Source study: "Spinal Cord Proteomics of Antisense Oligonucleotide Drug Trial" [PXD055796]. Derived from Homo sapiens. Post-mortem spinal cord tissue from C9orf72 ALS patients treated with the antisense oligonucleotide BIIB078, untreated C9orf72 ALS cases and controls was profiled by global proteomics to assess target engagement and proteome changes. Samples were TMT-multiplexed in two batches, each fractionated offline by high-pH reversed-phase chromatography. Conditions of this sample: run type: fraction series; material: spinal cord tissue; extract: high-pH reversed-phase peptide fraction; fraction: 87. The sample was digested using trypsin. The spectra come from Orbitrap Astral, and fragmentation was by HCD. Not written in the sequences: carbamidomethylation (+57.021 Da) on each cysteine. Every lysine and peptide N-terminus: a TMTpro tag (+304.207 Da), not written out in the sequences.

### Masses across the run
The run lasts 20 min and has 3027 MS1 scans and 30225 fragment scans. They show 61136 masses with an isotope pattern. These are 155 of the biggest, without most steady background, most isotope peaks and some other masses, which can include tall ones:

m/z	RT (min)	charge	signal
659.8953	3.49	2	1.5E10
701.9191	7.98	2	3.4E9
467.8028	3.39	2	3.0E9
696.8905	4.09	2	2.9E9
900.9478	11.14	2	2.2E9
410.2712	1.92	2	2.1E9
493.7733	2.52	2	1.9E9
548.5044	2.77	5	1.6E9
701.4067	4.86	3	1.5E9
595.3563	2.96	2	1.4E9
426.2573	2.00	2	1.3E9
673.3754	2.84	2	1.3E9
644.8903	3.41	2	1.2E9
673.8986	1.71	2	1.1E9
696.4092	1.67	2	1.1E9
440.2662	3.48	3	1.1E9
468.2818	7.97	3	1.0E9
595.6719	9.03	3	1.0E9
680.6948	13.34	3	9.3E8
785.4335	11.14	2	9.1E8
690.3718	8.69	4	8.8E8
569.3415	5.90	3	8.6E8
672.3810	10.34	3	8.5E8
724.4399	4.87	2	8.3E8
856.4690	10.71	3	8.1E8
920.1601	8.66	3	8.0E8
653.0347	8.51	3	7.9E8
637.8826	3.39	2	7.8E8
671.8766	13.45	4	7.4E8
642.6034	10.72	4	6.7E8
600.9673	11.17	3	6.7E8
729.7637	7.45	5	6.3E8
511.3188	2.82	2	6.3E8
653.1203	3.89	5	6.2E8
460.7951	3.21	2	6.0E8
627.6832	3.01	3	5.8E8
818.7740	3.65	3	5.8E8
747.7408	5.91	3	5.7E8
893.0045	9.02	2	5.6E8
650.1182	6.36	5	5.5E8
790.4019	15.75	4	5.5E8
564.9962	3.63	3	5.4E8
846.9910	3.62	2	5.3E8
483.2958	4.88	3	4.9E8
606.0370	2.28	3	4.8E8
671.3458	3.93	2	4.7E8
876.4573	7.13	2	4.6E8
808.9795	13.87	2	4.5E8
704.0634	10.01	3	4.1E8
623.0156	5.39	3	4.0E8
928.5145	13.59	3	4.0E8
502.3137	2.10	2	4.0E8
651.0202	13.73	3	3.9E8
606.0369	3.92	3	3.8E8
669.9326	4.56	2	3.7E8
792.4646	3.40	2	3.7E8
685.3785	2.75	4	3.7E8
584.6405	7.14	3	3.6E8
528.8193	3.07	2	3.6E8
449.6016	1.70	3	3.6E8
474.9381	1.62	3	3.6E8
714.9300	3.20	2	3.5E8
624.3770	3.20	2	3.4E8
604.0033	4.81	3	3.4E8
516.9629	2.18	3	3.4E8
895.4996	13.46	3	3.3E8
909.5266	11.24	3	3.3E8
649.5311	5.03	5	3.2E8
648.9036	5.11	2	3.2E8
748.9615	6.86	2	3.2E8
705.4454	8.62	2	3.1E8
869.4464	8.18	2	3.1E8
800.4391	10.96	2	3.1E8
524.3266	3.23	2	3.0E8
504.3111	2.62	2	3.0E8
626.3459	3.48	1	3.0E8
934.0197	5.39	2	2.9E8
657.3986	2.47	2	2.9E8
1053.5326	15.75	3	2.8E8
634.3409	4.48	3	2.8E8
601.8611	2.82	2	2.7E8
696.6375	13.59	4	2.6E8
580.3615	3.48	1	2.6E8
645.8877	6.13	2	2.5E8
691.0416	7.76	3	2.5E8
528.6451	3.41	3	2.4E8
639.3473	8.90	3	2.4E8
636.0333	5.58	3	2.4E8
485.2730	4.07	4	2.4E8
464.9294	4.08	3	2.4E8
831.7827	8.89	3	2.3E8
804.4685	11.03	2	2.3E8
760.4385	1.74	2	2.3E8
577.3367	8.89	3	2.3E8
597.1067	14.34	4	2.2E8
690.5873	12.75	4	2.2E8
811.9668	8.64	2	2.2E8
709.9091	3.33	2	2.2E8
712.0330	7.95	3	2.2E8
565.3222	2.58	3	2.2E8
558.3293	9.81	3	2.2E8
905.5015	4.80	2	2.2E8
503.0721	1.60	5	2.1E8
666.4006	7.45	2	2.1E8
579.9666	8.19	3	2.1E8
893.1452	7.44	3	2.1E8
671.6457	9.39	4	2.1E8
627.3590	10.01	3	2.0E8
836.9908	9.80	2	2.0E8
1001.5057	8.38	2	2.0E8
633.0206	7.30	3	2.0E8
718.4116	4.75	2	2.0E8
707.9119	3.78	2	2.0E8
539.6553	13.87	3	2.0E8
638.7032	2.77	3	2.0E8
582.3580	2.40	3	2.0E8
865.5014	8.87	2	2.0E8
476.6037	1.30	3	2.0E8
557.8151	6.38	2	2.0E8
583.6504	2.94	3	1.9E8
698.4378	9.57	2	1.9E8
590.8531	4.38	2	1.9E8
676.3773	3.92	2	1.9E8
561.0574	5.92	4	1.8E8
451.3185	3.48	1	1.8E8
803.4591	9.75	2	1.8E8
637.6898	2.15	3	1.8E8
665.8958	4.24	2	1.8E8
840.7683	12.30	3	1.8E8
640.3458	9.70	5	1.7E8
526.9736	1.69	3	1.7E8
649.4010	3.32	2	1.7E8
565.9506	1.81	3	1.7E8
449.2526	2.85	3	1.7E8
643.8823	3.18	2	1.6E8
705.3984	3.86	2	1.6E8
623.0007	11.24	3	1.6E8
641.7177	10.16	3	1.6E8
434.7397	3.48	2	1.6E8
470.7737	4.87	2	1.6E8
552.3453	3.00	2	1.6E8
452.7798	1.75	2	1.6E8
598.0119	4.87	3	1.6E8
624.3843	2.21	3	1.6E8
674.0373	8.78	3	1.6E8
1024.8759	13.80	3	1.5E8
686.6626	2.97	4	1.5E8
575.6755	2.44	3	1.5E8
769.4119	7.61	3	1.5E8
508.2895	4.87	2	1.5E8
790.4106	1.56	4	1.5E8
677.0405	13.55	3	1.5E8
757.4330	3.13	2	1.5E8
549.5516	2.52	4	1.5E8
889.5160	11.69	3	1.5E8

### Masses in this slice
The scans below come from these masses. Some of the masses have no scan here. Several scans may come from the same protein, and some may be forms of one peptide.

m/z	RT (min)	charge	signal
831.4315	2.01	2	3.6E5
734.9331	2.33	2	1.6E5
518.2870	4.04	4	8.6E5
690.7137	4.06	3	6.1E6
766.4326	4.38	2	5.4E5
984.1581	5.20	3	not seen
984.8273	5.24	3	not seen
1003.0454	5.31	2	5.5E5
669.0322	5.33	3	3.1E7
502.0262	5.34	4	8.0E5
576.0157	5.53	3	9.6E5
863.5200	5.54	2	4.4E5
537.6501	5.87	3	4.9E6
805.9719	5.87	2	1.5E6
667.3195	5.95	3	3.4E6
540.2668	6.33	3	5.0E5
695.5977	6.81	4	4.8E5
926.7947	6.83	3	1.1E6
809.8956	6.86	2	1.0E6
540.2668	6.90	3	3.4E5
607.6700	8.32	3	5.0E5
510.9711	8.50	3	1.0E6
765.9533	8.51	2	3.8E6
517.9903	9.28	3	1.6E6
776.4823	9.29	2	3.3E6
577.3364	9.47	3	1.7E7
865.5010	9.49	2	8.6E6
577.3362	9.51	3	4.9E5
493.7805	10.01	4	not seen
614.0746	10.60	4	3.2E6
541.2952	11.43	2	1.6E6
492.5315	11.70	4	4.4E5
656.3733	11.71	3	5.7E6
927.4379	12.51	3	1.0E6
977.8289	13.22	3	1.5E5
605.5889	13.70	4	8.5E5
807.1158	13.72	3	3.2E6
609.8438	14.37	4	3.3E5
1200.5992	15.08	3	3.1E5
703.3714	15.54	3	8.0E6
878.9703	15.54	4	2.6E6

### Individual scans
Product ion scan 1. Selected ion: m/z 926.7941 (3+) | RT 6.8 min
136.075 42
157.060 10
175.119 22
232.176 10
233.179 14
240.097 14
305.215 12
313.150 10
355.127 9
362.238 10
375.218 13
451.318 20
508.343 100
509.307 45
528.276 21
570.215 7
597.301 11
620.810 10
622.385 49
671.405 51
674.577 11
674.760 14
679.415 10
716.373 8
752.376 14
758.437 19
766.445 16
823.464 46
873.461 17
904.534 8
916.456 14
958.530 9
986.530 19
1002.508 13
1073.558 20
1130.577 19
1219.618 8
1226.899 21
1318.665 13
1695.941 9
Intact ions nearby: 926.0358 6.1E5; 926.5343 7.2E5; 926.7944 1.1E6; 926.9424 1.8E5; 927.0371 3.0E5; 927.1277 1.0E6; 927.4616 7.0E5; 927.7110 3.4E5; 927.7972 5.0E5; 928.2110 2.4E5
Best match: GFLGSGYSSSATTQQEN[Deamidated]SYGK [high, 99%]
Ions assigned:
| m/z | ion |
|---|---|
| 136.075 | immonium Y |
| 305.215 | tag ion |
| 362.238 | b1 |
| 451.318 | y1 |
| 508.343 | y2 |
| 509.307 | b2 |
| 620.810 | y8-H2O 2+ |
| 622.385 | b3 |
| 671.405 | y3 |
| 679.415 | b4 |
| 758.437 | y4 |
| 766.445 | b5 |
| 823.464 | b6 |
| 873.461 | y5 |
| 958.530 | a7 |
| 986.530 | b7 |
| 1002.508 | y6 |
| 1073.558 | b8 |
| 1130.577 | y7 |
| 1318.665 | b11 |

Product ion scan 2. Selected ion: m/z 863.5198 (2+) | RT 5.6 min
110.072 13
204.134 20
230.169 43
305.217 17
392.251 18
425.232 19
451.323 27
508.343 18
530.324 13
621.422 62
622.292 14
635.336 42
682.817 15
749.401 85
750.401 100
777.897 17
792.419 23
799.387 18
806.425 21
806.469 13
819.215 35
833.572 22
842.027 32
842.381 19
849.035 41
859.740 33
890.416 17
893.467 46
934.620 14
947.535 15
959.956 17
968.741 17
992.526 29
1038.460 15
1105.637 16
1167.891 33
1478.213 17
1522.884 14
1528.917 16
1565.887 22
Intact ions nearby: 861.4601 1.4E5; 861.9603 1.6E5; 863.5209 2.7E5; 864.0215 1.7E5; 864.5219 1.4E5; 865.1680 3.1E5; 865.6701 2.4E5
Best match: SNER[Deamidated]TVILGK [fairly high, 90%]
Ions assigned:
| m/z | ion |
|---|---|
| 305.217 | tag ion |
| 392.251 | b1 |
| 451.323 | y1 |
| 508.343 | y2 |
| 621.422 | y3 |
| 635.336 | b3 |
| 792.419 | b4 |
| 833.572 | y5 |
| 893.467 | b5 |
| 934.620 | y6 |
| 992.526 | b6 |
| 1105.637 | b7 |

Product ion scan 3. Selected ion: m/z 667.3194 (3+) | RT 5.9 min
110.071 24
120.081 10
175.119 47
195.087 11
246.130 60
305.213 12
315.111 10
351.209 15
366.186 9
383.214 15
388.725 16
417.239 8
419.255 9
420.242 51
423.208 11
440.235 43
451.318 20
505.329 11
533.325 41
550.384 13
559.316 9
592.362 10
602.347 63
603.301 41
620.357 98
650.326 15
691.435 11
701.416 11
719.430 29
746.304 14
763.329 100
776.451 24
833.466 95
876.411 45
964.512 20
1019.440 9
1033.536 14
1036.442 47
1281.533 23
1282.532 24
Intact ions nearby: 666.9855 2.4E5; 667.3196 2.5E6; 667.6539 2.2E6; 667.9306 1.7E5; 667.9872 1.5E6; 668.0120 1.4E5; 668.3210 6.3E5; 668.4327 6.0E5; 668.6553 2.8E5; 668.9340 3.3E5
Best match: DISVGGMCICYGHAR [high, 99%]
Ions assigned:
| m/z | ion |
|---|---|
| 110.071 | immonium H |
| 175.119 | y1 |
| 195.087 | GH internal |
| 305.213 | tag ion |
| 366.186 | y3-NH3 |
| 383.214 | y3 |
| 420.242 | b1 |
| 423.208 | y4-NH3 |
| 440.235 | y4 |
| 505.329 | a2 |
| 533.325 | b2 |
| 592.362 | a3 |
| 602.347 | b3-H2O |
| 603.301 | y5 |
| 620.357 | b3 |
| 701.416 | b4-H2O |
| 719.430 | b4 |
| 746.304 | y6-NH3 |
| 763.329 | y6 |
| 776.451 | b5 |
| 833.466 | b6 |
| 876.411 | y7 |
| 964.512 | b7 |
| 1036.442 | y8 |
| 1281.533 | y11 |
| 1282.532 | y11 13C |

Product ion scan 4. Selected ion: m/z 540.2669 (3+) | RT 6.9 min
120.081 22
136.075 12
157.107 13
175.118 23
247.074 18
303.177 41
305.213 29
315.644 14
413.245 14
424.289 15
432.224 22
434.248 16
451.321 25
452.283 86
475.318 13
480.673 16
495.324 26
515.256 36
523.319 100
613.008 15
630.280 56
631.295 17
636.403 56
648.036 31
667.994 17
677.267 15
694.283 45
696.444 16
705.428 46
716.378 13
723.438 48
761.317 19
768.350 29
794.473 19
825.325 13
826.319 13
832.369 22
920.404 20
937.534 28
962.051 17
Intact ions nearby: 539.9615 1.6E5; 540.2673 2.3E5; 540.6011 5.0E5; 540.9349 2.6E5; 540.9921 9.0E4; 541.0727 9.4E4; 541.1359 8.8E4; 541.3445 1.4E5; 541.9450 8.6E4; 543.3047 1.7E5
Best match: FALSAMDM[Oxidation]EQR [high, 98%]
Ions assigned:
| m/z | ion |
|---|---|
| 120.081 | immonium F |
| 157.107 | y1-H2O |
| 175.118 | y1 |
| 247.074 | MD internal |
| 303.177 | y2 |
| 305.213 | tag ion |
| 424.289 | a1 |
| 432.224 | y3 |
| 452.283 | b1 |
| 495.324 | a2 |
| 515.256 | y4-CH4SO |
| 523.319 | b2 |
| 630.280 | y5-CH4SO |
| 636.403 | b3 |
| 694.283 | y5 |
| 705.428 | b4-H2O |
| 723.438 | b4 |
| 794.473 | b5 |
| 825.325 | y6 |

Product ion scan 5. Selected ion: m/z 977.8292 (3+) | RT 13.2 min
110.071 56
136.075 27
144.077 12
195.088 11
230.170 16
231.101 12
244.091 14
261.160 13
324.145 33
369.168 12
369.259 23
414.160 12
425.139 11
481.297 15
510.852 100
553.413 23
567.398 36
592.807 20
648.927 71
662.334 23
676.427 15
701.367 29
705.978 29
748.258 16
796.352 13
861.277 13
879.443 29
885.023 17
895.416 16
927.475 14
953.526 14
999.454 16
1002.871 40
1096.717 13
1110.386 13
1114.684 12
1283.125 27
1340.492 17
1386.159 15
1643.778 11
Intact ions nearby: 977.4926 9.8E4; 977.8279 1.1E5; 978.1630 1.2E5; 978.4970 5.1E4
Best match: no reliable match

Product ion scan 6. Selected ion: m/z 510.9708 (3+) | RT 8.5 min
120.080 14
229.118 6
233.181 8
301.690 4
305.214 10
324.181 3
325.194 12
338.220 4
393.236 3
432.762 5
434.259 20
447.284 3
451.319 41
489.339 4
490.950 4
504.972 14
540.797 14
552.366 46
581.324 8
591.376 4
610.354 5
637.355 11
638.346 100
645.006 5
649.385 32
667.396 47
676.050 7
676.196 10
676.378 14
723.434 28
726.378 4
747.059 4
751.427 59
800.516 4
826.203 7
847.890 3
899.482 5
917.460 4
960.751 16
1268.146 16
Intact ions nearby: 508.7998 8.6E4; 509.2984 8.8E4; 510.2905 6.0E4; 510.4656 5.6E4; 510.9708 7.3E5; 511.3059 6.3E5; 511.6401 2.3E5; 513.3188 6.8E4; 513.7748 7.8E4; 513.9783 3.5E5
Best match: EFGLIDTK [high, 99%]
Ions assigned:
| m/z | ion |
|---|---|
| 120.080 | immonium F |
| 229.118 | ID internal |
| 305.214 | tag ion |
| 325.194 | y3-H2O 2+ |
| 434.259 | b1 |
| 447.284 | y5 2+ |
| 451.319 | y1 |
| 504.972 | prec-H2O 3+ |
| 552.366 | y2 |
| 581.324 | b2 |
| 610.354 | a3 |
| 638.346 | b3 |
| 649.385 | y3-H2O |
| 667.396 | y3 |
| 723.434 | a4 |
| 751.427 | b4 |

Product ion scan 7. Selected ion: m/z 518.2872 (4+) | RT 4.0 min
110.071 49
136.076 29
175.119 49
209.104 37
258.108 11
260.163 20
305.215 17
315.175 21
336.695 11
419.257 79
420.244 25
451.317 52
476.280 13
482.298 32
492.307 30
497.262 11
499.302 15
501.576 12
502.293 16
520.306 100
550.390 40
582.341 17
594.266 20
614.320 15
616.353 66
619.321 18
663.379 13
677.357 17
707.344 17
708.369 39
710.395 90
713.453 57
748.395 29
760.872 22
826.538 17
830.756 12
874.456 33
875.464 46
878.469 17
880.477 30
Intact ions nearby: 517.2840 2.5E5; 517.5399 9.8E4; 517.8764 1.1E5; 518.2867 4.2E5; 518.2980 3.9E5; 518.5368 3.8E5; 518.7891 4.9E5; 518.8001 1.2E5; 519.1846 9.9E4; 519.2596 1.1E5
Best match: NTMGAQEAHIYVK [high, 99%]
Ions assigned:
| m/z | ion |
|---|---|
| 110.071 | immonium H |
| 136.076 | immonium Y |
| 209.104 | AH internal |
| 258.108 | QE internal |
| 305.215 | tag ion |
| 419.257 | b1 |
| 451.317 | y1 |
| 482.298 | y5 2+ |
| 492.307 | a2 |
| 502.293 | b2-H2O |
| 520.306 | b2 |
| 550.390 | y2 |
| 582.341 | y7 2+ |
| 708.369 | b4 |
| 710.395 | y10 2+ |
| 713.453 | y3 |
| 760.872 | b11 2+ |
| 826.538 | y4 |

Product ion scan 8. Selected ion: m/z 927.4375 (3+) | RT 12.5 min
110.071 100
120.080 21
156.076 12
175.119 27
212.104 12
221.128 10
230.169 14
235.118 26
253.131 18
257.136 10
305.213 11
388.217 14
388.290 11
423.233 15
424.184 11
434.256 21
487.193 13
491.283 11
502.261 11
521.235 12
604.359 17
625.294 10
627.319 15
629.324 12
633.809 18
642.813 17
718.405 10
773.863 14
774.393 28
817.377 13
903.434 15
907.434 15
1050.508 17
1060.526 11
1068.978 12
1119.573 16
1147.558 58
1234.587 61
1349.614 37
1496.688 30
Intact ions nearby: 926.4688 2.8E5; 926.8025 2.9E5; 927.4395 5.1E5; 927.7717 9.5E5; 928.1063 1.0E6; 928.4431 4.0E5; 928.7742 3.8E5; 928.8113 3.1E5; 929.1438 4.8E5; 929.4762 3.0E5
Best match: EGLNGGGGGGSHFDSPFEFGFTFR [high, 99%]
Ions assigned:
| m/z | ion |
|---|---|
| 110.071 | immonium H |
| 120.080 | immonium F |
| 175.119 | y1 |
| 305.213 | tag ion |
| 423.233 | y3 |
| 424.184 | FEF internal |
| 434.256 | b1 |
| 487.193 | SHFD internal |
| 491.283 | b2 |
| 521.235 | PFEF internal |
| 604.359 | b3 |
| 627.319 | y5 |
| 633.809 | b12-H2O 2+ |
| 642.813 | b12 2+ |
| 718.405 | b4 |
| 773.863 | b14 2+ |
| 774.393 | y6 |
| 817.377 | b15 2+ |
| 903.434 | y7 |
| 1050.508 | y8 |
| 1060.526 | b10 |
| 1068.978 | b19-NH3 2+ |
| 1119.573 | a11 |
| 1147.558 | b11 |
| 1234.587 | y10 |
| 1349.614 | y11 |
| 1496.688 | y12 |

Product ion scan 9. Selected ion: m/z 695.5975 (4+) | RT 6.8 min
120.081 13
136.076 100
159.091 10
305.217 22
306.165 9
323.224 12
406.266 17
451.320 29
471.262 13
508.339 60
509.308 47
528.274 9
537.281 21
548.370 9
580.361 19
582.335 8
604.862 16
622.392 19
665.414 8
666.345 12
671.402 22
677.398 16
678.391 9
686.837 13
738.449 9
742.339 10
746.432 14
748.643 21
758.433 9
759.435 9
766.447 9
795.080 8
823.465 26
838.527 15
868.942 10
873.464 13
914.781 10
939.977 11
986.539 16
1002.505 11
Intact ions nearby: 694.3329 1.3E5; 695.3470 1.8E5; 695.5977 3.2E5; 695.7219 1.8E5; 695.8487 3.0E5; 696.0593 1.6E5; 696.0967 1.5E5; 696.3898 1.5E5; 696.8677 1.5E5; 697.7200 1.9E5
Best match: GFLGSGYSSSATTQQEN[Deamidated]SYGK isolated at M+1 [fairly high, 90%]
Ions assigned:
| m/z | ion |
|---|---|
| 120.081 | immonium F |
| 136.076 | immonium Y |
| 305.217 | tag ion |
| 451.320 | y1 |
| 508.339 | y2 |
| 509.308 | b2 |
| 622.392 | b3 |
| 671.402 | y3 |
| 738.449 | a5 |
| 758.433 | y4 |
| 759.435 | y4 13C |
| 766.447 | b5 |
| 823.465 | b6 |
| 873.464 | y5 |
| 986.539 | b7 |
| 1002.505 | y6 |

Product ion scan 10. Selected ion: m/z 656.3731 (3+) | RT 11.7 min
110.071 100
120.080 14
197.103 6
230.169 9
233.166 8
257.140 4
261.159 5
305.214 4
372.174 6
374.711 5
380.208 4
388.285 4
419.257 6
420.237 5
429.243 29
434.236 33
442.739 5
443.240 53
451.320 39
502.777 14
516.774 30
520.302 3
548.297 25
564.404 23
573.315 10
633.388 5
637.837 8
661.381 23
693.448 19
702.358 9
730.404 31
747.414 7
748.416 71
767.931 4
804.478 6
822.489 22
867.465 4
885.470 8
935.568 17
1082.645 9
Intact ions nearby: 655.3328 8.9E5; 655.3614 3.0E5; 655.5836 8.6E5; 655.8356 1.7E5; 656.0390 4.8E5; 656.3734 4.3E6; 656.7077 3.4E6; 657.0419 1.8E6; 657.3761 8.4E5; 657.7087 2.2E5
Best match: NELSHFLEEIK [high, 99%]
Ions assigned:
| m/z | ion |
|---|---|
| 110.071 | immonium H |
| 120.080 | immonium F |
| 233.166 | FL-CO internal |
| 261.159 | FL internal |
| 305.214 | tag ion |
| 372.174 | LEE internal |
| 419.257 | b1 |
| 434.236 | b5-H2O 2+ |
| 443.240 | b5 2+ |
| 451.320 | y1 |
| 516.774 | b6 2+ |
| 520.302 | a2 |
| 548.297 | b2 |
| 564.404 | y2 |
| 573.315 | b7 2+ |
| 633.388 | a3 |
| 637.837 | b8 2+ |
| 661.381 | b3 |
| 693.448 | y3 |
| 702.358 | b9 2+ |
| 730.404 | b4-H2O |
| 748.416 | b4 |
| 804.478 | y4-H2O |
| 822.489 | y4 |
| 867.465 | b5-H2O |
| 885.470 | b5 |
| 935.568 | y5 |
| 1082.645 | y6 |

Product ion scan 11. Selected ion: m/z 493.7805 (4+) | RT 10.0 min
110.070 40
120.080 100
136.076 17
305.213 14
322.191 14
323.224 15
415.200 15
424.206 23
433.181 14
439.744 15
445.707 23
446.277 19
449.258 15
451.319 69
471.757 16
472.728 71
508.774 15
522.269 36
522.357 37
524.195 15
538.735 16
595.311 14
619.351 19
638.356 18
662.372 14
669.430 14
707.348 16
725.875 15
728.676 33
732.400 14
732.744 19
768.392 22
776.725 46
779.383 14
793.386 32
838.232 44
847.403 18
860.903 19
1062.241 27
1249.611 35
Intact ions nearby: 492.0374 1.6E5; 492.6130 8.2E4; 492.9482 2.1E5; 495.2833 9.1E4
Best match: ETEEIHLFFAK [high, 99%]
Ions assigned:
| m/z | ion |
|---|---|
| 110.070 | immonium H |
| 120.080 | immonium F |
| 305.213 | tag ion |
| 451.319 | y1 |
| 522.269 | b6 2+ |
| 522.357 | y2 |
| 669.430 | y3 |
| 725.875 | b9 2+ |
| 793.386 | b4 |

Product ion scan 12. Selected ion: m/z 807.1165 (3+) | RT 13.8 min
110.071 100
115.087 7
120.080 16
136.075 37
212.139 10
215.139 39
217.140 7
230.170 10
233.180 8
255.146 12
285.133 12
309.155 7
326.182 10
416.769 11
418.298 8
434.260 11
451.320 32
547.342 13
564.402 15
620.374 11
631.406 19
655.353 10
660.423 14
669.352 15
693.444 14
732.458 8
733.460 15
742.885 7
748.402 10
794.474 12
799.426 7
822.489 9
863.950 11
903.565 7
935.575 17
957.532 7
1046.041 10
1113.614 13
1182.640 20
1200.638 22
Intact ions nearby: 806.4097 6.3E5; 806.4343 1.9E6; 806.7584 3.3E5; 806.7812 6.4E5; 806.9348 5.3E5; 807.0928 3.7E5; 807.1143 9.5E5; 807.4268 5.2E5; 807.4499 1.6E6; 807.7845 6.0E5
Best match: ELIN[Ammonia-loss]NELSHFLEEIK [very low, 35%]; or ELINN[Ammonia-loss]ELSHFLEEIK [very low, 35%]; or none of these [very low, 30%]
Ions assigned, assuming the first:
| m/z | ion |
|---|---|
| 110.071 | immonium H |
| 120.080 | immonium F |
| 285.133 | HF internal |
| 434.260 | b1 |
| 451.320 | y1 |
| 547.342 | b2 |
| 564.402 | y2 |
| 660.423 | b3 |
| 669.352 | b9 2+ |
| 693.444 | y3 |
| 742.885 | b10 2+ |
| 799.426 | b11 2+ |
| 822.489 | y4 |
| 863.950 | b12 2+ |
| 935.575 | y5 |
| 1113.614 | b7 |
| 1182.640 | b8-H2O |
| 1200.638 | b8 |

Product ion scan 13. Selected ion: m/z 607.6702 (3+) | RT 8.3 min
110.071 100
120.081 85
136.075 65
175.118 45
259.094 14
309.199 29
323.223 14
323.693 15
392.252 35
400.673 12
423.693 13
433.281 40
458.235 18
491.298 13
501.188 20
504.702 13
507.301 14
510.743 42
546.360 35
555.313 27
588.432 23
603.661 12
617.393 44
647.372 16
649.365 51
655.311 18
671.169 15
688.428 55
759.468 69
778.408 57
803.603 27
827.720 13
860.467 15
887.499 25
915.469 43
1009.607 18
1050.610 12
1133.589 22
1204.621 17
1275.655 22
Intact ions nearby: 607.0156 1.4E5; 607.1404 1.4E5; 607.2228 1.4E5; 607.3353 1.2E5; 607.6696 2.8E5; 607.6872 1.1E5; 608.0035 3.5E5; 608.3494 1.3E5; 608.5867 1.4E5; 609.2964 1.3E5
Best match: QLAAAFHEEFVVR [high, 99%]
Ions assigned:
| m/z | ion |
|---|---|
| 110.071 | immonium H |
| 120.081 | immonium F |
| 175.118 | y1 |
| 259.094 | EE internal |
| 433.281 | b1 |
| 458.235 | y7 2+ |
| 546.360 | b2 |
| 617.393 | b3 |
| 649.365 | y5 |
| 688.428 | b4 |
| 759.468 | b5 |
| 778.408 | y6 |
| 915.469 | y7 |
| 1133.589 | y9 |
| 1204.621 | y10 |
| 1275.655 | y11 |

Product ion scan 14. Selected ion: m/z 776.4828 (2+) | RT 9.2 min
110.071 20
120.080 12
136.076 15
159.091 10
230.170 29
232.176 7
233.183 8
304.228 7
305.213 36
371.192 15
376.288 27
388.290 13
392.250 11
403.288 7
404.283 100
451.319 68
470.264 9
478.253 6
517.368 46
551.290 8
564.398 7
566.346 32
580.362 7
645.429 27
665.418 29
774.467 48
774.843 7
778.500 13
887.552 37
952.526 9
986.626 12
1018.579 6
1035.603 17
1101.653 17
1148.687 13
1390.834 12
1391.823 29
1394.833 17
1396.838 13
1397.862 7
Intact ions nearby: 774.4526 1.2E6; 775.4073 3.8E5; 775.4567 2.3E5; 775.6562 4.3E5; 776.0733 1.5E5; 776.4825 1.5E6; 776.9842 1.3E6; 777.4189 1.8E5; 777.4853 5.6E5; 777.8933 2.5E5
Best match: VIQEIVDK [high, 99%]
Ions assigned:
| m/z | ion |
|---|---|
| 305.213 | tag ion |
| 371.192 | IQE internal |
| 376.288 | a1 |
| 404.283 | b1 |
| 451.319 | y1 |
| 470.264 | QEIV internal |
| 517.368 | b2 |
| 566.346 | y2 |
| 645.429 | b3 |
| 665.418 | y3 |
| 774.467 | b4 |
| 778.500 | y4 |
| 887.552 | b5 |
| 986.626 | b6 |
| 1018.579 | y6-NH3 |
| 1035.603 | y6 |
| 1101.653 | b7 |
| 1148.687 | y7 |

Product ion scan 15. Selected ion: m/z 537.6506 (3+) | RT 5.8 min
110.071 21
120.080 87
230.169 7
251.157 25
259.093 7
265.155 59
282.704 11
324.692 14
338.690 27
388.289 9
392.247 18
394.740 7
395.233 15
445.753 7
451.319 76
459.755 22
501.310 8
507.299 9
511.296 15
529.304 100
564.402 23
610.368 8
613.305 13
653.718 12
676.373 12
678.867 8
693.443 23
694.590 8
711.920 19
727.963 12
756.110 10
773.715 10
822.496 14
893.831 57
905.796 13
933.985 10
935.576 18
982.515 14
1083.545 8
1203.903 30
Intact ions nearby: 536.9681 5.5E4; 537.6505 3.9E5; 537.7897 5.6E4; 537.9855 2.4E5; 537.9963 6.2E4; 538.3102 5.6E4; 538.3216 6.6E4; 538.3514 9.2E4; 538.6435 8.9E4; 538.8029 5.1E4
Against scan 10, the neutral mass is about 356.17 Da lighter. Shared peaks include scan 10's y1, y2, y3, y4 and y5. Moved by the same mass, divided by the ion's charge: that scan's b4 to 392.247 (b1 here), b5 to 529.304 (b2 here), b5 2+ to 265.155 (b2 2+ here), b6 2+ to 338.690 (b3 2+ here), b7 2+ to 395.233 (b4 2+ here).
Best match: SHFLEEIK [high, 99%]
Ions assigned:
| m/z | ion |
|---|---|
| 110.071 | immonium H |
| 120.080 | immonium F |
| 259.093 | EE internal |
| 265.155 | b2 2+ |
| 282.704 | y2 2+ |
| 338.690 | b3 2+ |
| 392.247 | b1 |
| 395.233 | b4 2+ |
| 451.319 | y1 |
| 459.755 | b5 2+ |
| 501.310 | a2 |
| 511.296 | b2-H2O |
| 529.304 | b2 |
| 564.402 | y2 |
| 676.373 | b3 |
| 693.443 | y3 |
| 822.496 | y4 |
| 935.576 | y5 |

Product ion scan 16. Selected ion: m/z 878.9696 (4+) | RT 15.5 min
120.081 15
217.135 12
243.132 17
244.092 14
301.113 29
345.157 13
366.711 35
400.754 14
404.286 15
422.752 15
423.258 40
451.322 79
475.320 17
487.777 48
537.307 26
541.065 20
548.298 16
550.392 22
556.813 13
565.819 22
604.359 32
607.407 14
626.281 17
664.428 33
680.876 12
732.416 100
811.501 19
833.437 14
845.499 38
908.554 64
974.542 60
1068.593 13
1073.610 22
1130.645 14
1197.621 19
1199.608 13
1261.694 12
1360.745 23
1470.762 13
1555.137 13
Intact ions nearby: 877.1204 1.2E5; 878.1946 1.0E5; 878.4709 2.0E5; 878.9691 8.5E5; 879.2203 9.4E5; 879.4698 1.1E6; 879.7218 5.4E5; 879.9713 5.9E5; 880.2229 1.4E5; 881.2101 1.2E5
Best match: VAEQLEVGMVGVNEGLISSVECPFGGVK [high, 99%]
Ions assigned:
| m/z | ion |
|---|---|
| 120.081 | immonium F |
| 243.132 | LE internal |
| 244.092 | NE internal |
| 301.113 | NEG internal |
| 345.157 | GMVG internal |
| 404.286 | b1 |
| 451.322 | y1 |
| 475.320 | b2 |
| 550.392 | y2 |
| 604.359 | b3 |
| 607.407 | y3 |
| 664.428 | y4 |
| 732.416 | b4 |
| 811.501 | y5 |
| 845.499 | b5 |
| 908.554 | y6 |
| 974.542 | b6 |
| 1068.593 | y7 |
| 1073.610 | b7 |
| 1130.645 | b8 |
| 1197.621 | y8 |
| 1261.694 | b9 |
| 1360.745 | b10 |
| 1470.762 | y11 |

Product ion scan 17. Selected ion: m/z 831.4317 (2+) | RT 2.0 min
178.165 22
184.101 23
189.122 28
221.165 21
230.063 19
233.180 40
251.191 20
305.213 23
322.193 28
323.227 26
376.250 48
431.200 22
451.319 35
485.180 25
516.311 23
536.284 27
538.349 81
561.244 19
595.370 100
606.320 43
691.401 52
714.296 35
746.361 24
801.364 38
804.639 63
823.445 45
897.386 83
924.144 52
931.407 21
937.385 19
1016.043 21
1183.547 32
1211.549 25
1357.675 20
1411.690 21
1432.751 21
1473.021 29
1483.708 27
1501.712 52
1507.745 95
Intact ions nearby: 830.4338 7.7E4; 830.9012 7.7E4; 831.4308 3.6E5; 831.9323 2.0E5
Best match: ACNCSGLGSK [high, 99%]
Ions assigned:
| m/z | ion |
|---|---|
| 305.213 | tag ion |
| 376.250 | b1 |
| 451.319 | y1 |
| 536.284 | b2 |
| 538.349 | y2 |
| 595.370 | y3 |
| 897.386 | b5 |
| 937.385 | b6-NH3 |
| 1183.547 | a9 |
| 1211.549 | b9 |

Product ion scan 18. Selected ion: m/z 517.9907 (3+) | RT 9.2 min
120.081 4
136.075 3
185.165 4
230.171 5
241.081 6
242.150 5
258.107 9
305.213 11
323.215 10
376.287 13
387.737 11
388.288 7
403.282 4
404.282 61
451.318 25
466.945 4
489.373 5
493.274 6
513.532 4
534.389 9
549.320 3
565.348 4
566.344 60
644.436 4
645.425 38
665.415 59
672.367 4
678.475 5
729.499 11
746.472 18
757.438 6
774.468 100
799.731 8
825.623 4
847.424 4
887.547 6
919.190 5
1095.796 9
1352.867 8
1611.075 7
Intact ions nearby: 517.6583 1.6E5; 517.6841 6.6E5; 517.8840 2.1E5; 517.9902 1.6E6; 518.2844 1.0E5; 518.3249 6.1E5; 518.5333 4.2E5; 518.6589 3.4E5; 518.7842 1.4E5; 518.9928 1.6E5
The same neutral mass as scan 14, in a different charge state and at about the same time. Shared peaks include that scan's b1, b3, b4, b5, y1, y2 and y3.
Best match: VIQEIVDK [high, 99%]
Ions assigned:
| m/z | ion |
|---|---|
| 242.150 | IQ internal |
| 258.107 | QE internal |
| 305.213 | tag ion |
| 376.287 | a1 |
| 404.282 | b1 |
| 451.318 | y1 |
| 489.373 | a2 |
| 549.320 | y2-NH3 |
| 566.344 | y2 |
| 645.425 | b3 |
| 665.415 | y3 |
| 746.472 | a4 |
| 757.438 | b4-NH3 |
| 774.468 | b4 |
| 887.547 | b5 |

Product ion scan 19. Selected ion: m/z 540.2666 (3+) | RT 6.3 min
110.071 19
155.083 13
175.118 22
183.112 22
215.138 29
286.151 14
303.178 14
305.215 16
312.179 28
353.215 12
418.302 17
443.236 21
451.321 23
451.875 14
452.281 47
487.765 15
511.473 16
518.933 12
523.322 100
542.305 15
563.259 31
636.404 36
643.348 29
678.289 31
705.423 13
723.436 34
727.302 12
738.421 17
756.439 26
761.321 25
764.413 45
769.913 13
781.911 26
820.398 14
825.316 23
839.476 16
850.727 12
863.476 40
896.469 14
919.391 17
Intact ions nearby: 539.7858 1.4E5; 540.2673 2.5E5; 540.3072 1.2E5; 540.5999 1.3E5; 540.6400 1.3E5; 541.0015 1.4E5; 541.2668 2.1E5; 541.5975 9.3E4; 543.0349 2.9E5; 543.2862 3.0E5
The same precursor as scan 4. A modification may sit on another residue here, which would move the fragments between the two sites. Shared peaks include that scan's b1, b2, b3, b4, y1, y2 and y6.
Best match: FALSAM[Oxidation]DMEQR [high, 99%]
Ions assigned:
| m/z | ion |
|---|---|
| 175.118 | y1 |
| 286.151 | y2-NH3 |
| 303.178 | y2 |
| 305.215 | tag ion |
| 452.281 | b1 |
| 518.933 | prec-CH4SO 3+ |
| 523.322 | b2 |
| 563.259 | y4 |
| 636.404 | b3 |
| 678.289 | y5 |
| 705.423 | b4-H2O |
| 723.436 | b4 |
| 761.321 | y6-CH4SO |
| 825.316 | y6 |
| 919.391 | y8-CH4SO |

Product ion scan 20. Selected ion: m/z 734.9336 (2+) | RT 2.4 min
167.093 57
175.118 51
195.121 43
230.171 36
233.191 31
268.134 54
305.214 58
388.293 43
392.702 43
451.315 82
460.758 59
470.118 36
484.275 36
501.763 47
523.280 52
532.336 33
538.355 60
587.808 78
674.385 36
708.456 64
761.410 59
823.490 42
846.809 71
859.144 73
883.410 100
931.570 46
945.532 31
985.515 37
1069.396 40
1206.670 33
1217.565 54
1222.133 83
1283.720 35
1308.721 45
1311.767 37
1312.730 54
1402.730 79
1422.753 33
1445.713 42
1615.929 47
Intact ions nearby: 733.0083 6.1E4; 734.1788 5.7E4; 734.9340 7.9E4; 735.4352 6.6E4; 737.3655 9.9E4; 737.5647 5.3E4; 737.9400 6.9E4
Best match: QVNDAVSK [high, 99%]
Ions assigned:
| m/z | ion |
|---|---|
| 305.214 | tag ion |
| 451.315 | y1 |
| 460.758 | y6-NH3 2+ |
| 532.336 | b2 |
| 538.355 | y2 |
| 708.456 | y4 |
| 761.410 | b4 |
| 823.490 | y5 |

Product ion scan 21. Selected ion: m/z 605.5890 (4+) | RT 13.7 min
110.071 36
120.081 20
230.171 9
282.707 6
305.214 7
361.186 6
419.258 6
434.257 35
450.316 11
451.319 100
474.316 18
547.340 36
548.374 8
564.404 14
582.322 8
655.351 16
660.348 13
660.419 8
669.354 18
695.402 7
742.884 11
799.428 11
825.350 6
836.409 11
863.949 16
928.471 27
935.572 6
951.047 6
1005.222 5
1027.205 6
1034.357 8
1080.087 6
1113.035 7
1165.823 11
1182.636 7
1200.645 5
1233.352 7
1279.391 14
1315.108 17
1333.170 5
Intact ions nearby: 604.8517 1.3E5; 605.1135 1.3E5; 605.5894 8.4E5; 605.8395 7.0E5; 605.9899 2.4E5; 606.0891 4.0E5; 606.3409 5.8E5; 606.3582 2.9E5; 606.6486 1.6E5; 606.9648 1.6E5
Best match: ELINN[Ammonia-loss]ELSHFLEEIK [very low, 35%]; or ELIN[Ammonia-loss]NELSHFLEEIK [very low, 35%]; or none of these [very low, 30%]
Ions assigned, assuming the first:
| m/z | ion |
|---|---|
| 110.071 | immonium H |
| 120.081 | immonium F |
| 282.707 | y2 2+ |
| 305.214 | tag ion |
| 434.257 | b1 |
| 451.319 | y1 |
| 547.340 | b2 |
| 564.404 | y2 |
| 660.348 | b9-H2O 2+ |
| 660.419 | b3 |
| 669.354 | b9 2+ |
| 742.884 | b10 2+ |
| 799.428 | b11 2+ |
| 863.949 | b12 2+ |
| 928.471 | b13 2+ |
| 935.572 | y5 |
| 1182.636 | b8-H2O |
| 1200.645 | b8 |

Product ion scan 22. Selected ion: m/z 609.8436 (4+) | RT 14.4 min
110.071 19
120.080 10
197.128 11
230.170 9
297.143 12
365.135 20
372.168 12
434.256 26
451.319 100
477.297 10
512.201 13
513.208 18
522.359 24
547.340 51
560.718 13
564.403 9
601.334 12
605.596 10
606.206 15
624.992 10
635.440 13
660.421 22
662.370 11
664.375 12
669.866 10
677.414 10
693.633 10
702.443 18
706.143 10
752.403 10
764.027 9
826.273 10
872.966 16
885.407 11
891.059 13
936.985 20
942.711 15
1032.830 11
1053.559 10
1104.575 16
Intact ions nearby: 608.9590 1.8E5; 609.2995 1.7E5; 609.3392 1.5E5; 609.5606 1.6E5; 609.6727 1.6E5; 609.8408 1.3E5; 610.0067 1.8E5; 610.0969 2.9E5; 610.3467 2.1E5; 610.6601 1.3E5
Relative to scan 10, this peptide measures about 469.25 Da heavier. Shared peaks include scan 10's y1 and y2. Shifted by that mass, divided by the ion's charge: that scan's b9 2+ to 936.985 (b13 2+ here).
Best match: ELINNELSHFLEEIK [fairly high, 90%]
Ions assigned:
| m/z | ion |
|---|---|
| 110.071 | immonium H |
| 120.080 | immonium F |
| 372.168 | SHF internal |
| 434.256 | b1 |
| 451.319 | y1 |
| 547.340 | b2 |
| 564.403 | y2 |
| 660.421 | b3 |
| 936.985 | b13 2+ |

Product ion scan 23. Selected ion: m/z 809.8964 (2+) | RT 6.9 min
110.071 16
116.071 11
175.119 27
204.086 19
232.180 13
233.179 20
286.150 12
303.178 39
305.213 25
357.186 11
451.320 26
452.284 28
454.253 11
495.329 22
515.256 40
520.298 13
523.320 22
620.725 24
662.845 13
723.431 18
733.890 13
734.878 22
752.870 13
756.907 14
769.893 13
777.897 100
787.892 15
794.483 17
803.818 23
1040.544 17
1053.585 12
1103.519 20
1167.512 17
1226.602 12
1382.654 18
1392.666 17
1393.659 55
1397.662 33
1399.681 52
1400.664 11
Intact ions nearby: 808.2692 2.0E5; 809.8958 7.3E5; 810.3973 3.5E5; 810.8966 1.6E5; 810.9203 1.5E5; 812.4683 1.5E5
The same neutral mass as scan 19, in a different charge state. A modification may sit on another residue here, which would move the fragments between the two sites. Recurring here: that scan's b1, b2, b4, y1 and y2.
Best match: FALSAMDM[Oxidation]EQR [fairly high, 95%]; or FALSAM[Oxidation]DMEQR [very low, 5%]
Ions assigned, assuming the first:
| m/z | ion |
|---|---|
| 175.119 | y1 |
| 286.150 | y2-NH3 |
| 303.178 | y2 |
| 305.213 | tag ion |
| 452.284 | b1 |
| 495.329 | a2 |
| 515.256 | y4-CH4SO |
| 523.320 | b2 |
| 723.431 | b4 |
| 777.897 | prec-CH4SO 2+ |
| 1040.544 | b7 |
| 1103.519 | y10-CH4SO |
| 1167.512 | y10 |

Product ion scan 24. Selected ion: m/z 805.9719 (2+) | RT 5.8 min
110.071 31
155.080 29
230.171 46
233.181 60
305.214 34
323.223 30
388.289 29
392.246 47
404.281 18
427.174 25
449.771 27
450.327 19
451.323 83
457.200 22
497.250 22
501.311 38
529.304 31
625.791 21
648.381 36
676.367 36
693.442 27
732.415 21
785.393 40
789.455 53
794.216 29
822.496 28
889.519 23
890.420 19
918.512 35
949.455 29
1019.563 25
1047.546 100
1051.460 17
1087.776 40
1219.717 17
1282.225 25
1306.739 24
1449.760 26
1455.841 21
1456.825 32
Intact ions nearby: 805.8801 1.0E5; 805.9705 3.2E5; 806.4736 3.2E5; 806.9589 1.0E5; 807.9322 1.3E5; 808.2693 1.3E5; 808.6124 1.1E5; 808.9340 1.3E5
The same neutral mass as scan 15, in a different charge state and at about the same time. Shared peaks include that scan's b1, b2, b3, y1, y3 and y4.
Best match: SHFLEEIK [high, 99%]
Ions assigned:
| m/z | ion |
|---|---|
| 110.071 | immonium H |
| 305.214 | tag ion |
| 392.246 | b1 |
| 451.323 | y1 |
| 501.311 | a2 |
| 529.304 | b2 |
| 648.381 | a3 |
| 676.367 | b3 |
| 693.442 | y3 |
| 789.455 | b4 |
| 822.496 | y4 |
| 918.512 | b5 |
| 1047.546 | b6 |
| 1219.717 | y7 |

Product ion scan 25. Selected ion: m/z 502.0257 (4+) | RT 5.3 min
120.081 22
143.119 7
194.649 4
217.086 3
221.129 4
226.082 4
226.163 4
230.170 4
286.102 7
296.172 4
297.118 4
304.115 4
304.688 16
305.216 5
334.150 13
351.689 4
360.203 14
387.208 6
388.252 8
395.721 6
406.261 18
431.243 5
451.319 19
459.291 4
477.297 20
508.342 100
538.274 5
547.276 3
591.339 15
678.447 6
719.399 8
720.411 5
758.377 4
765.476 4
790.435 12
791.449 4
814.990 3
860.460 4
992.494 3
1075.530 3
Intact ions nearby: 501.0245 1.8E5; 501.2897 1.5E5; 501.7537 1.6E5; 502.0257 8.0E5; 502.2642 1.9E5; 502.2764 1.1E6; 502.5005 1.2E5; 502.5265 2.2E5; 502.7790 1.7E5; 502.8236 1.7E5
Best match: TANQASDTFSGIGK [high, 99%]
Ions assigned:
| m/z | ion |
|---|---|
| 120.081 | immonium F |
| 226.163 | y1 2+ |
| 286.102 | SDT-H2O internal |
| 304.115 | SDT internal |
| 305.216 | tag ion |
| 406.261 | b1 |
| 451.319 | y1 |
| 459.291 | b2-H2O |
| 477.297 | b2 |
| 508.342 | y2 |
| 591.339 | b3 |
| 678.447 | y4 |
| 719.399 | b4 |
| 765.476 | y5 |
| 790.435 | b5 |
| 992.494 | b7 |
| 1075.530 | b8-H2O |

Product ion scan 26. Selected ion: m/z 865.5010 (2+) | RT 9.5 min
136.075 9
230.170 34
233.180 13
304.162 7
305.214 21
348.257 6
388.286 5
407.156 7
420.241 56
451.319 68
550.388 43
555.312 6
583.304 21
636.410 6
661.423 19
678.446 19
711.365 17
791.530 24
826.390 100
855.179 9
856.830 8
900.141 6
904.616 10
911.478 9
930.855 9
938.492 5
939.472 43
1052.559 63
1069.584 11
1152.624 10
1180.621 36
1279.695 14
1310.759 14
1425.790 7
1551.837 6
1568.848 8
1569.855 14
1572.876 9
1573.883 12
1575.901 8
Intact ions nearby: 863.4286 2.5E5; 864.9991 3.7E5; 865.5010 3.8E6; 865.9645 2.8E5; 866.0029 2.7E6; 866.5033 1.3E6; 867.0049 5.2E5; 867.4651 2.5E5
Best match: DYQDLLQVK [high, 99%]
Ions assigned:
| m/z | ion |
|---|---|
| 136.075 | immonium Y |
| 305.214 | tag ion |
| 407.156 | YQD internal |
| 420.241 | b1 |
| 451.319 | y1 |
| 550.388 | y2 |
| 555.312 | a2 |
| 583.304 | b2 |
| 661.423 | y3-NH3 |
| 678.446 | y3 |
| 711.365 | b3 |
| 791.530 | y4 |
| 826.390 | b4 |
| 904.616 | y5 |
| 911.478 | a5 |
| 939.472 | b5 |
| 1052.559 | b6 |
| 1152.624 | a7 |
| 1180.621 | b7 |
| 1279.695 | b8 |
| 1310.759 | y8 |

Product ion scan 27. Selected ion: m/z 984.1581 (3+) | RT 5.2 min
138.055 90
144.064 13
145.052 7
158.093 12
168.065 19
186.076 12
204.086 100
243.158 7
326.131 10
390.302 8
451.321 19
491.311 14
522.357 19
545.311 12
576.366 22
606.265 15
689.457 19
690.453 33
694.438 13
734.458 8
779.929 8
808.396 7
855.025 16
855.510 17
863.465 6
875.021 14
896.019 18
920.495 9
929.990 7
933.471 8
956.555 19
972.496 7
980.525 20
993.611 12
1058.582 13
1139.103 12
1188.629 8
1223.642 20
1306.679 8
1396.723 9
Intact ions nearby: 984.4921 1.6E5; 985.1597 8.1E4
Best match: LSAIPNDTAAK, glycosylated (about 1241 Da of glycan, composition uncertain) [fairly high, 90%]
Ions assigned:
| m/z | ion |
|---|---|
| 138.055 | ox HexNAc fragment |
| 144.064 | ox HexNAc fragment |
| 168.065 | ox HexNAc-2H2O |
| 186.076 | ox HexNAc-H2O |
| 204.086 | ox HexNAc |
| 390.302 | a1 |
| 451.321 | y1 |
| 522.357 | y2 |
| 576.366 | b3 |
| 689.457 | b4 |
| 694.438 | y4 |
| 855.025 | Y0 2+ |
| 956.555 | Y1 2+ |
| 1139.103 | Y3 2+ |

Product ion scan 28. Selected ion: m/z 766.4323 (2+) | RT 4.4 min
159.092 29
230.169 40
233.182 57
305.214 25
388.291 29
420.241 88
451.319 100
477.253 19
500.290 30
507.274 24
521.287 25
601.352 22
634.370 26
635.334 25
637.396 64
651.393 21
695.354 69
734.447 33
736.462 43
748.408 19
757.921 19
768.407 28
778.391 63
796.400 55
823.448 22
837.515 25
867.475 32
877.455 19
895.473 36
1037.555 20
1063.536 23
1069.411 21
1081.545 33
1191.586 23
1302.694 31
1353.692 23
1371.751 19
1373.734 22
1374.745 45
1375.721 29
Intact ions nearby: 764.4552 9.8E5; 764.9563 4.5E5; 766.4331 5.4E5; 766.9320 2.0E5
Best match: DSTSTVWK [high, 99%]
Ions assigned:
| m/z | ion |
|---|---|
| 159.092 | immonium W |
| 305.214 | tag ion |
| 420.241 | b1 |
| 451.319 | y1 |
| 507.274 | b2 |
| 637.396 | y2 |
| 695.354 | b4 |
| 736.462 | y3 |
| 757.921 | prec-NH3 2+ |
| 768.407 | a5 |
| 778.391 | b5-H2O |
| 796.400 | b5 |
| 837.515 | y4 |
| 867.475 | a6 |
| 877.455 | b6-H2O |
| 895.473 | b6 |
| 1063.536 | b7-H2O |
| 1081.545 | b7 |

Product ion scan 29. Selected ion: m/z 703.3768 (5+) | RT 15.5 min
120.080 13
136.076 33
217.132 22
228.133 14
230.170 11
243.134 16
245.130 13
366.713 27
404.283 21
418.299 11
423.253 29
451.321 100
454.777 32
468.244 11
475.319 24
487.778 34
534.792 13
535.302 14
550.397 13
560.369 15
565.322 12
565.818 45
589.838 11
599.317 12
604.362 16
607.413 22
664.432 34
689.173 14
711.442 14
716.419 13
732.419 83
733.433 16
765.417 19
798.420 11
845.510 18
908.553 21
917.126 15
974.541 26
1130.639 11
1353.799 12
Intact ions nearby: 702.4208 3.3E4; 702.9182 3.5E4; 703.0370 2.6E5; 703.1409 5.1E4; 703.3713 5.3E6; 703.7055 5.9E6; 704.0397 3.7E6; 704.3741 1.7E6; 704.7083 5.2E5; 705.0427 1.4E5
The same neutral mass as scan 16, at another charge and at about the same time. Shared peaks include scan 16's b5, b6, b8, y1, y2, y3, y4 and y6.
Best match: VAEQLEVGMVGVNEGLISSVECPFGGVK [high, 99%]
Ions assigned:
| m/z | ion |
|---|---|
| 120.080 | immonium F |
| 217.132 | PF-CO internal |
| 243.134 | LE internal |
| 245.130 | PF internal |
| 404.283 | b1 |
| 451.321 | y1 |
| 454.777 | y6 2+ |
| 475.319 | b2 |
| 534.792 | y7 2+ |
| 550.397 | y2 |
| 599.317 | y8 2+ |
| 604.362 | b3 |
| 607.413 | y3 |
| 664.432 | y4 |
| 732.419 | b4 |
| 845.510 | b5 |
| 908.553 | y6 |
| 974.541 | b6 |
| 1130.639 | b8 |

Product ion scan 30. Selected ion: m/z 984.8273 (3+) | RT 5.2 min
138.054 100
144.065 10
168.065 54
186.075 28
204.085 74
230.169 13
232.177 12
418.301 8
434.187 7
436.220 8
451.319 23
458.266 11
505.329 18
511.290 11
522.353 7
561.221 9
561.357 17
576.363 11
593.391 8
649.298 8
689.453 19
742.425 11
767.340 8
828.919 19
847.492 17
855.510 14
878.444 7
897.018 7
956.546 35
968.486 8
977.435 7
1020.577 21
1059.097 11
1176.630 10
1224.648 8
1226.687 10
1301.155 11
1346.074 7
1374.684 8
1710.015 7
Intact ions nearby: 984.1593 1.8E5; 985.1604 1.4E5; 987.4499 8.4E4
Best match: LSAIPNDTAAK with an N-glycan of about 1241 Da, composition not settled, taking the precursor as the M+2 isotope peak [fairly high, 90%]
Ions assigned:
| m/z | ion |
|---|---|
| 138.054 | ox HexNAc fragment |
| 144.065 | ox HexNAc fragment |
| 168.065 | ox HexNAc-2H2O |
| 186.075 | ox HexNAc-H2O |
| 204.085 | ox HexNAc |
| 418.301 | b1 |
| 451.319 | y1 |
| 505.329 | b2 |
| 522.353 | y2 |
| 576.363 | b3 |
| 593.391 | y3 |
| 689.453 | b4 |
| 956.546 | Y1 2+ |
| 1020.577 | y7 |
| 1301.155 | Y5 2+ |

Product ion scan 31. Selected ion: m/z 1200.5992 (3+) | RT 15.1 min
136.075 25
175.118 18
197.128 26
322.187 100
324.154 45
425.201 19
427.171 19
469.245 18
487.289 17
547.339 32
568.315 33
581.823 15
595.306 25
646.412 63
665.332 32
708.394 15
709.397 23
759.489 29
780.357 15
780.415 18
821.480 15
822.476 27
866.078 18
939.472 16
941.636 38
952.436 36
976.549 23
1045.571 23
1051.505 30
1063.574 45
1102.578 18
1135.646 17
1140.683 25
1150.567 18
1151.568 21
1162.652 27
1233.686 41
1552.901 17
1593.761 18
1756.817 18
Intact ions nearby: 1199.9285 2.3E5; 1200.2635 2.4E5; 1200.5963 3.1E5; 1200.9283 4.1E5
Best match: LEVLGCSVAPVYSYYAQNEVVATDDLDFR isolated at M+2 [fairly high, 90%]; or LEVLGCSVAPVYSYYAQN[Deamidated]EVVATDDLDFR isolated at M+1 [very low, 5%]
Ions assigned, assuming the first:
| m/z | ion |
|---|---|
| 136.075 | immonium Y |
| 175.118 | y1 |
| 197.128 | PV internal |
| 322.187 | y2 |
| 547.339 | b2 |
| 646.412 | b3 |
| 665.332 | y5 |
| 759.489 | b4 |
| 780.357 | y6 |
| 952.436 | y8 |
| 976.549 | b6 |
| 1045.571 | b7-H2O |
| 1051.505 | y9 |
| 1063.574 | b7 |
| 1150.567 | y10 |
| 1151.568 | y10 13C |
| 1162.652 | b8 |
| 1233.686 | b9 |

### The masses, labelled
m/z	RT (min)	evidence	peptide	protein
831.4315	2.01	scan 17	ACNCSGLGSK	LAMA2
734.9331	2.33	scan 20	QVNDAVSK	ALDH5A1
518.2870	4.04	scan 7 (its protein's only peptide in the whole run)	NTMGAQEAHIYVK	OPALIN (rests on one peptide)
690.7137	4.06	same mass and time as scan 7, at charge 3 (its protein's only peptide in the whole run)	NTMGAQEAHIYVK	OPALIN (rests on one peptide)
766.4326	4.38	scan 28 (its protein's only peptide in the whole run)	DSTSTVWK	EIF4E3 (rests on one peptide)
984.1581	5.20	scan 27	LSAIPNDTAAK, glycosylated (about 1241 Da of glycan, composition uncertain)	LAMA2
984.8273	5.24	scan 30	LSAIPNDTAAK with an N-glycan of about 1241 Da, composition not settled, taking the precursor as the M+2 isotope peak	LAMA2
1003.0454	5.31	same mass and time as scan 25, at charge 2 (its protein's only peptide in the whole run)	TANQASDTFSGIGK	ADIRF (rests on one peptide)
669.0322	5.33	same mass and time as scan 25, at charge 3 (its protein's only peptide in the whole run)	TANQASDTFSGIGK	ADIRF (rests on one peptide)
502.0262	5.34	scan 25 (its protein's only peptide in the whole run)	TANQASDTFSGIGK	ADIRF (rests on one peptide)
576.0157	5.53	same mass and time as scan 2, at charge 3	SNER[Deamidated]TVILGK	SYNM
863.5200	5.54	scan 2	SNER[Deamidated]TVILGK	SYNM
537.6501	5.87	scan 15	SHFLEEIK	S100B
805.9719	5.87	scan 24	SHFLEEIK	S100B
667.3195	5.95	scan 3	DISVGGMCICYGHAR	LAMA2
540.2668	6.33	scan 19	FALSAM[Oxidation]DMEQR	GLS
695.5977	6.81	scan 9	GFLGSGYSSSATTQQEN[Deamidated]SYGK isolated at M+1	SYNM
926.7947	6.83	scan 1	GFLGSGYSSSATTQQEN[Deamidated]SYGK	SYNM
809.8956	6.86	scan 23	FALSAMDM[Oxidation]EQR (site uncertain)	GLS
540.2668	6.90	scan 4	FALSAMDM[Oxidation]EQR	GLS
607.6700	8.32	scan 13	QLAAAFHEEFVVR	FXR1
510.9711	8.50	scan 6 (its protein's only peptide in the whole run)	EFGLIDTK	MOB3A (rests on one peptide)
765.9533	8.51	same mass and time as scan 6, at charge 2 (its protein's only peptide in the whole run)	EFGLIDTK	MOB3A (rests on one peptide)
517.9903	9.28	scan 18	VIQEIVDK	FXR1 (or a close relative)
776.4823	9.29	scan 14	VIQEIVDK	FXR1 (or a close relative)
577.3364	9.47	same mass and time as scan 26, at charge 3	DYQDLLQVK	SYNM
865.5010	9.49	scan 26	DYQDLLQVK	SYNM
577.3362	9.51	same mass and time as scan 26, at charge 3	DYQDLLQVK	SYNM
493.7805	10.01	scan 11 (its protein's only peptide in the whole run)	ETEEIHLFFAK	ARHGEF9 (rests on one peptide)
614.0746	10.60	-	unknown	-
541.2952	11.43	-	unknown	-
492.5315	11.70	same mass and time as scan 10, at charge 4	NELSHFLEEIK	S100B
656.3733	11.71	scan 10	NELSHFLEEIK	S100B
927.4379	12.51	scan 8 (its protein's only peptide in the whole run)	EGLNGGGGGGSHFDSPFEFGFTFR	DNAJB6 (rests on one peptide)
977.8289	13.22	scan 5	unknown	-
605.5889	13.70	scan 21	ELINN[Ammonia-loss]ELSHFLEEIK (only a guess)	S100B, if the peptide is right
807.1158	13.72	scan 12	ELIN[Ammonia-loss]NELSHFLEEIK (only a guess)	S100B, if the peptide is right
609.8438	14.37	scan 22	ELINNELSHFLEEIK	S100B
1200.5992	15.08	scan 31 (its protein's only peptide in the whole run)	LEVLGCSVAPVYSYYAQNEVVATDDLDFR isolated at M+2	AEBP1 (rests on one peptide)
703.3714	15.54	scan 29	VAEQLEVGMVGVNEGLISSVECPFGGVK	ALDH5A1
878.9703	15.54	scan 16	VAEQLEVGMVGVNEGLISSVECPFGGVK	ALDH5A1

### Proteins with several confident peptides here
- Scans 1, 2, 9 and 26: 3 peptides of Synemin (SYNM, O15061). These scans cover residues 293-301, 397-417 and 489-498 of its 1565 residues.
- Scans 3, 17, 27 and 30: 3 peptides of Laminin subunit alpha-2 (LAMA2, P24043). These scans cover residues 280-294, 468-477 and 2023-2033 of its 3122 residues.
- Scans 10, 15, 22 and 24: 3 peptides of Protein S100-B (S100B, P04271). These scans cover residues 35-49 of its 92 residues. Scans 12 and 21 may belong here too.
- Scans 13, 14 and 18: 2 peptides of RNA-binding protein FXR1 (FXR1, P51114). These scans cover residues 214-226 and 303-310 of its 621 residues. 1 of the peptides could also come from a close relative.
- Scans 16, 20 and 29: 2 peptides of Succinate-semialdehyde dehydrogenase, mitochondrial (ALDH5A1, P51649). These scans cover residues 395-402 and 481-508 of its 535 residues.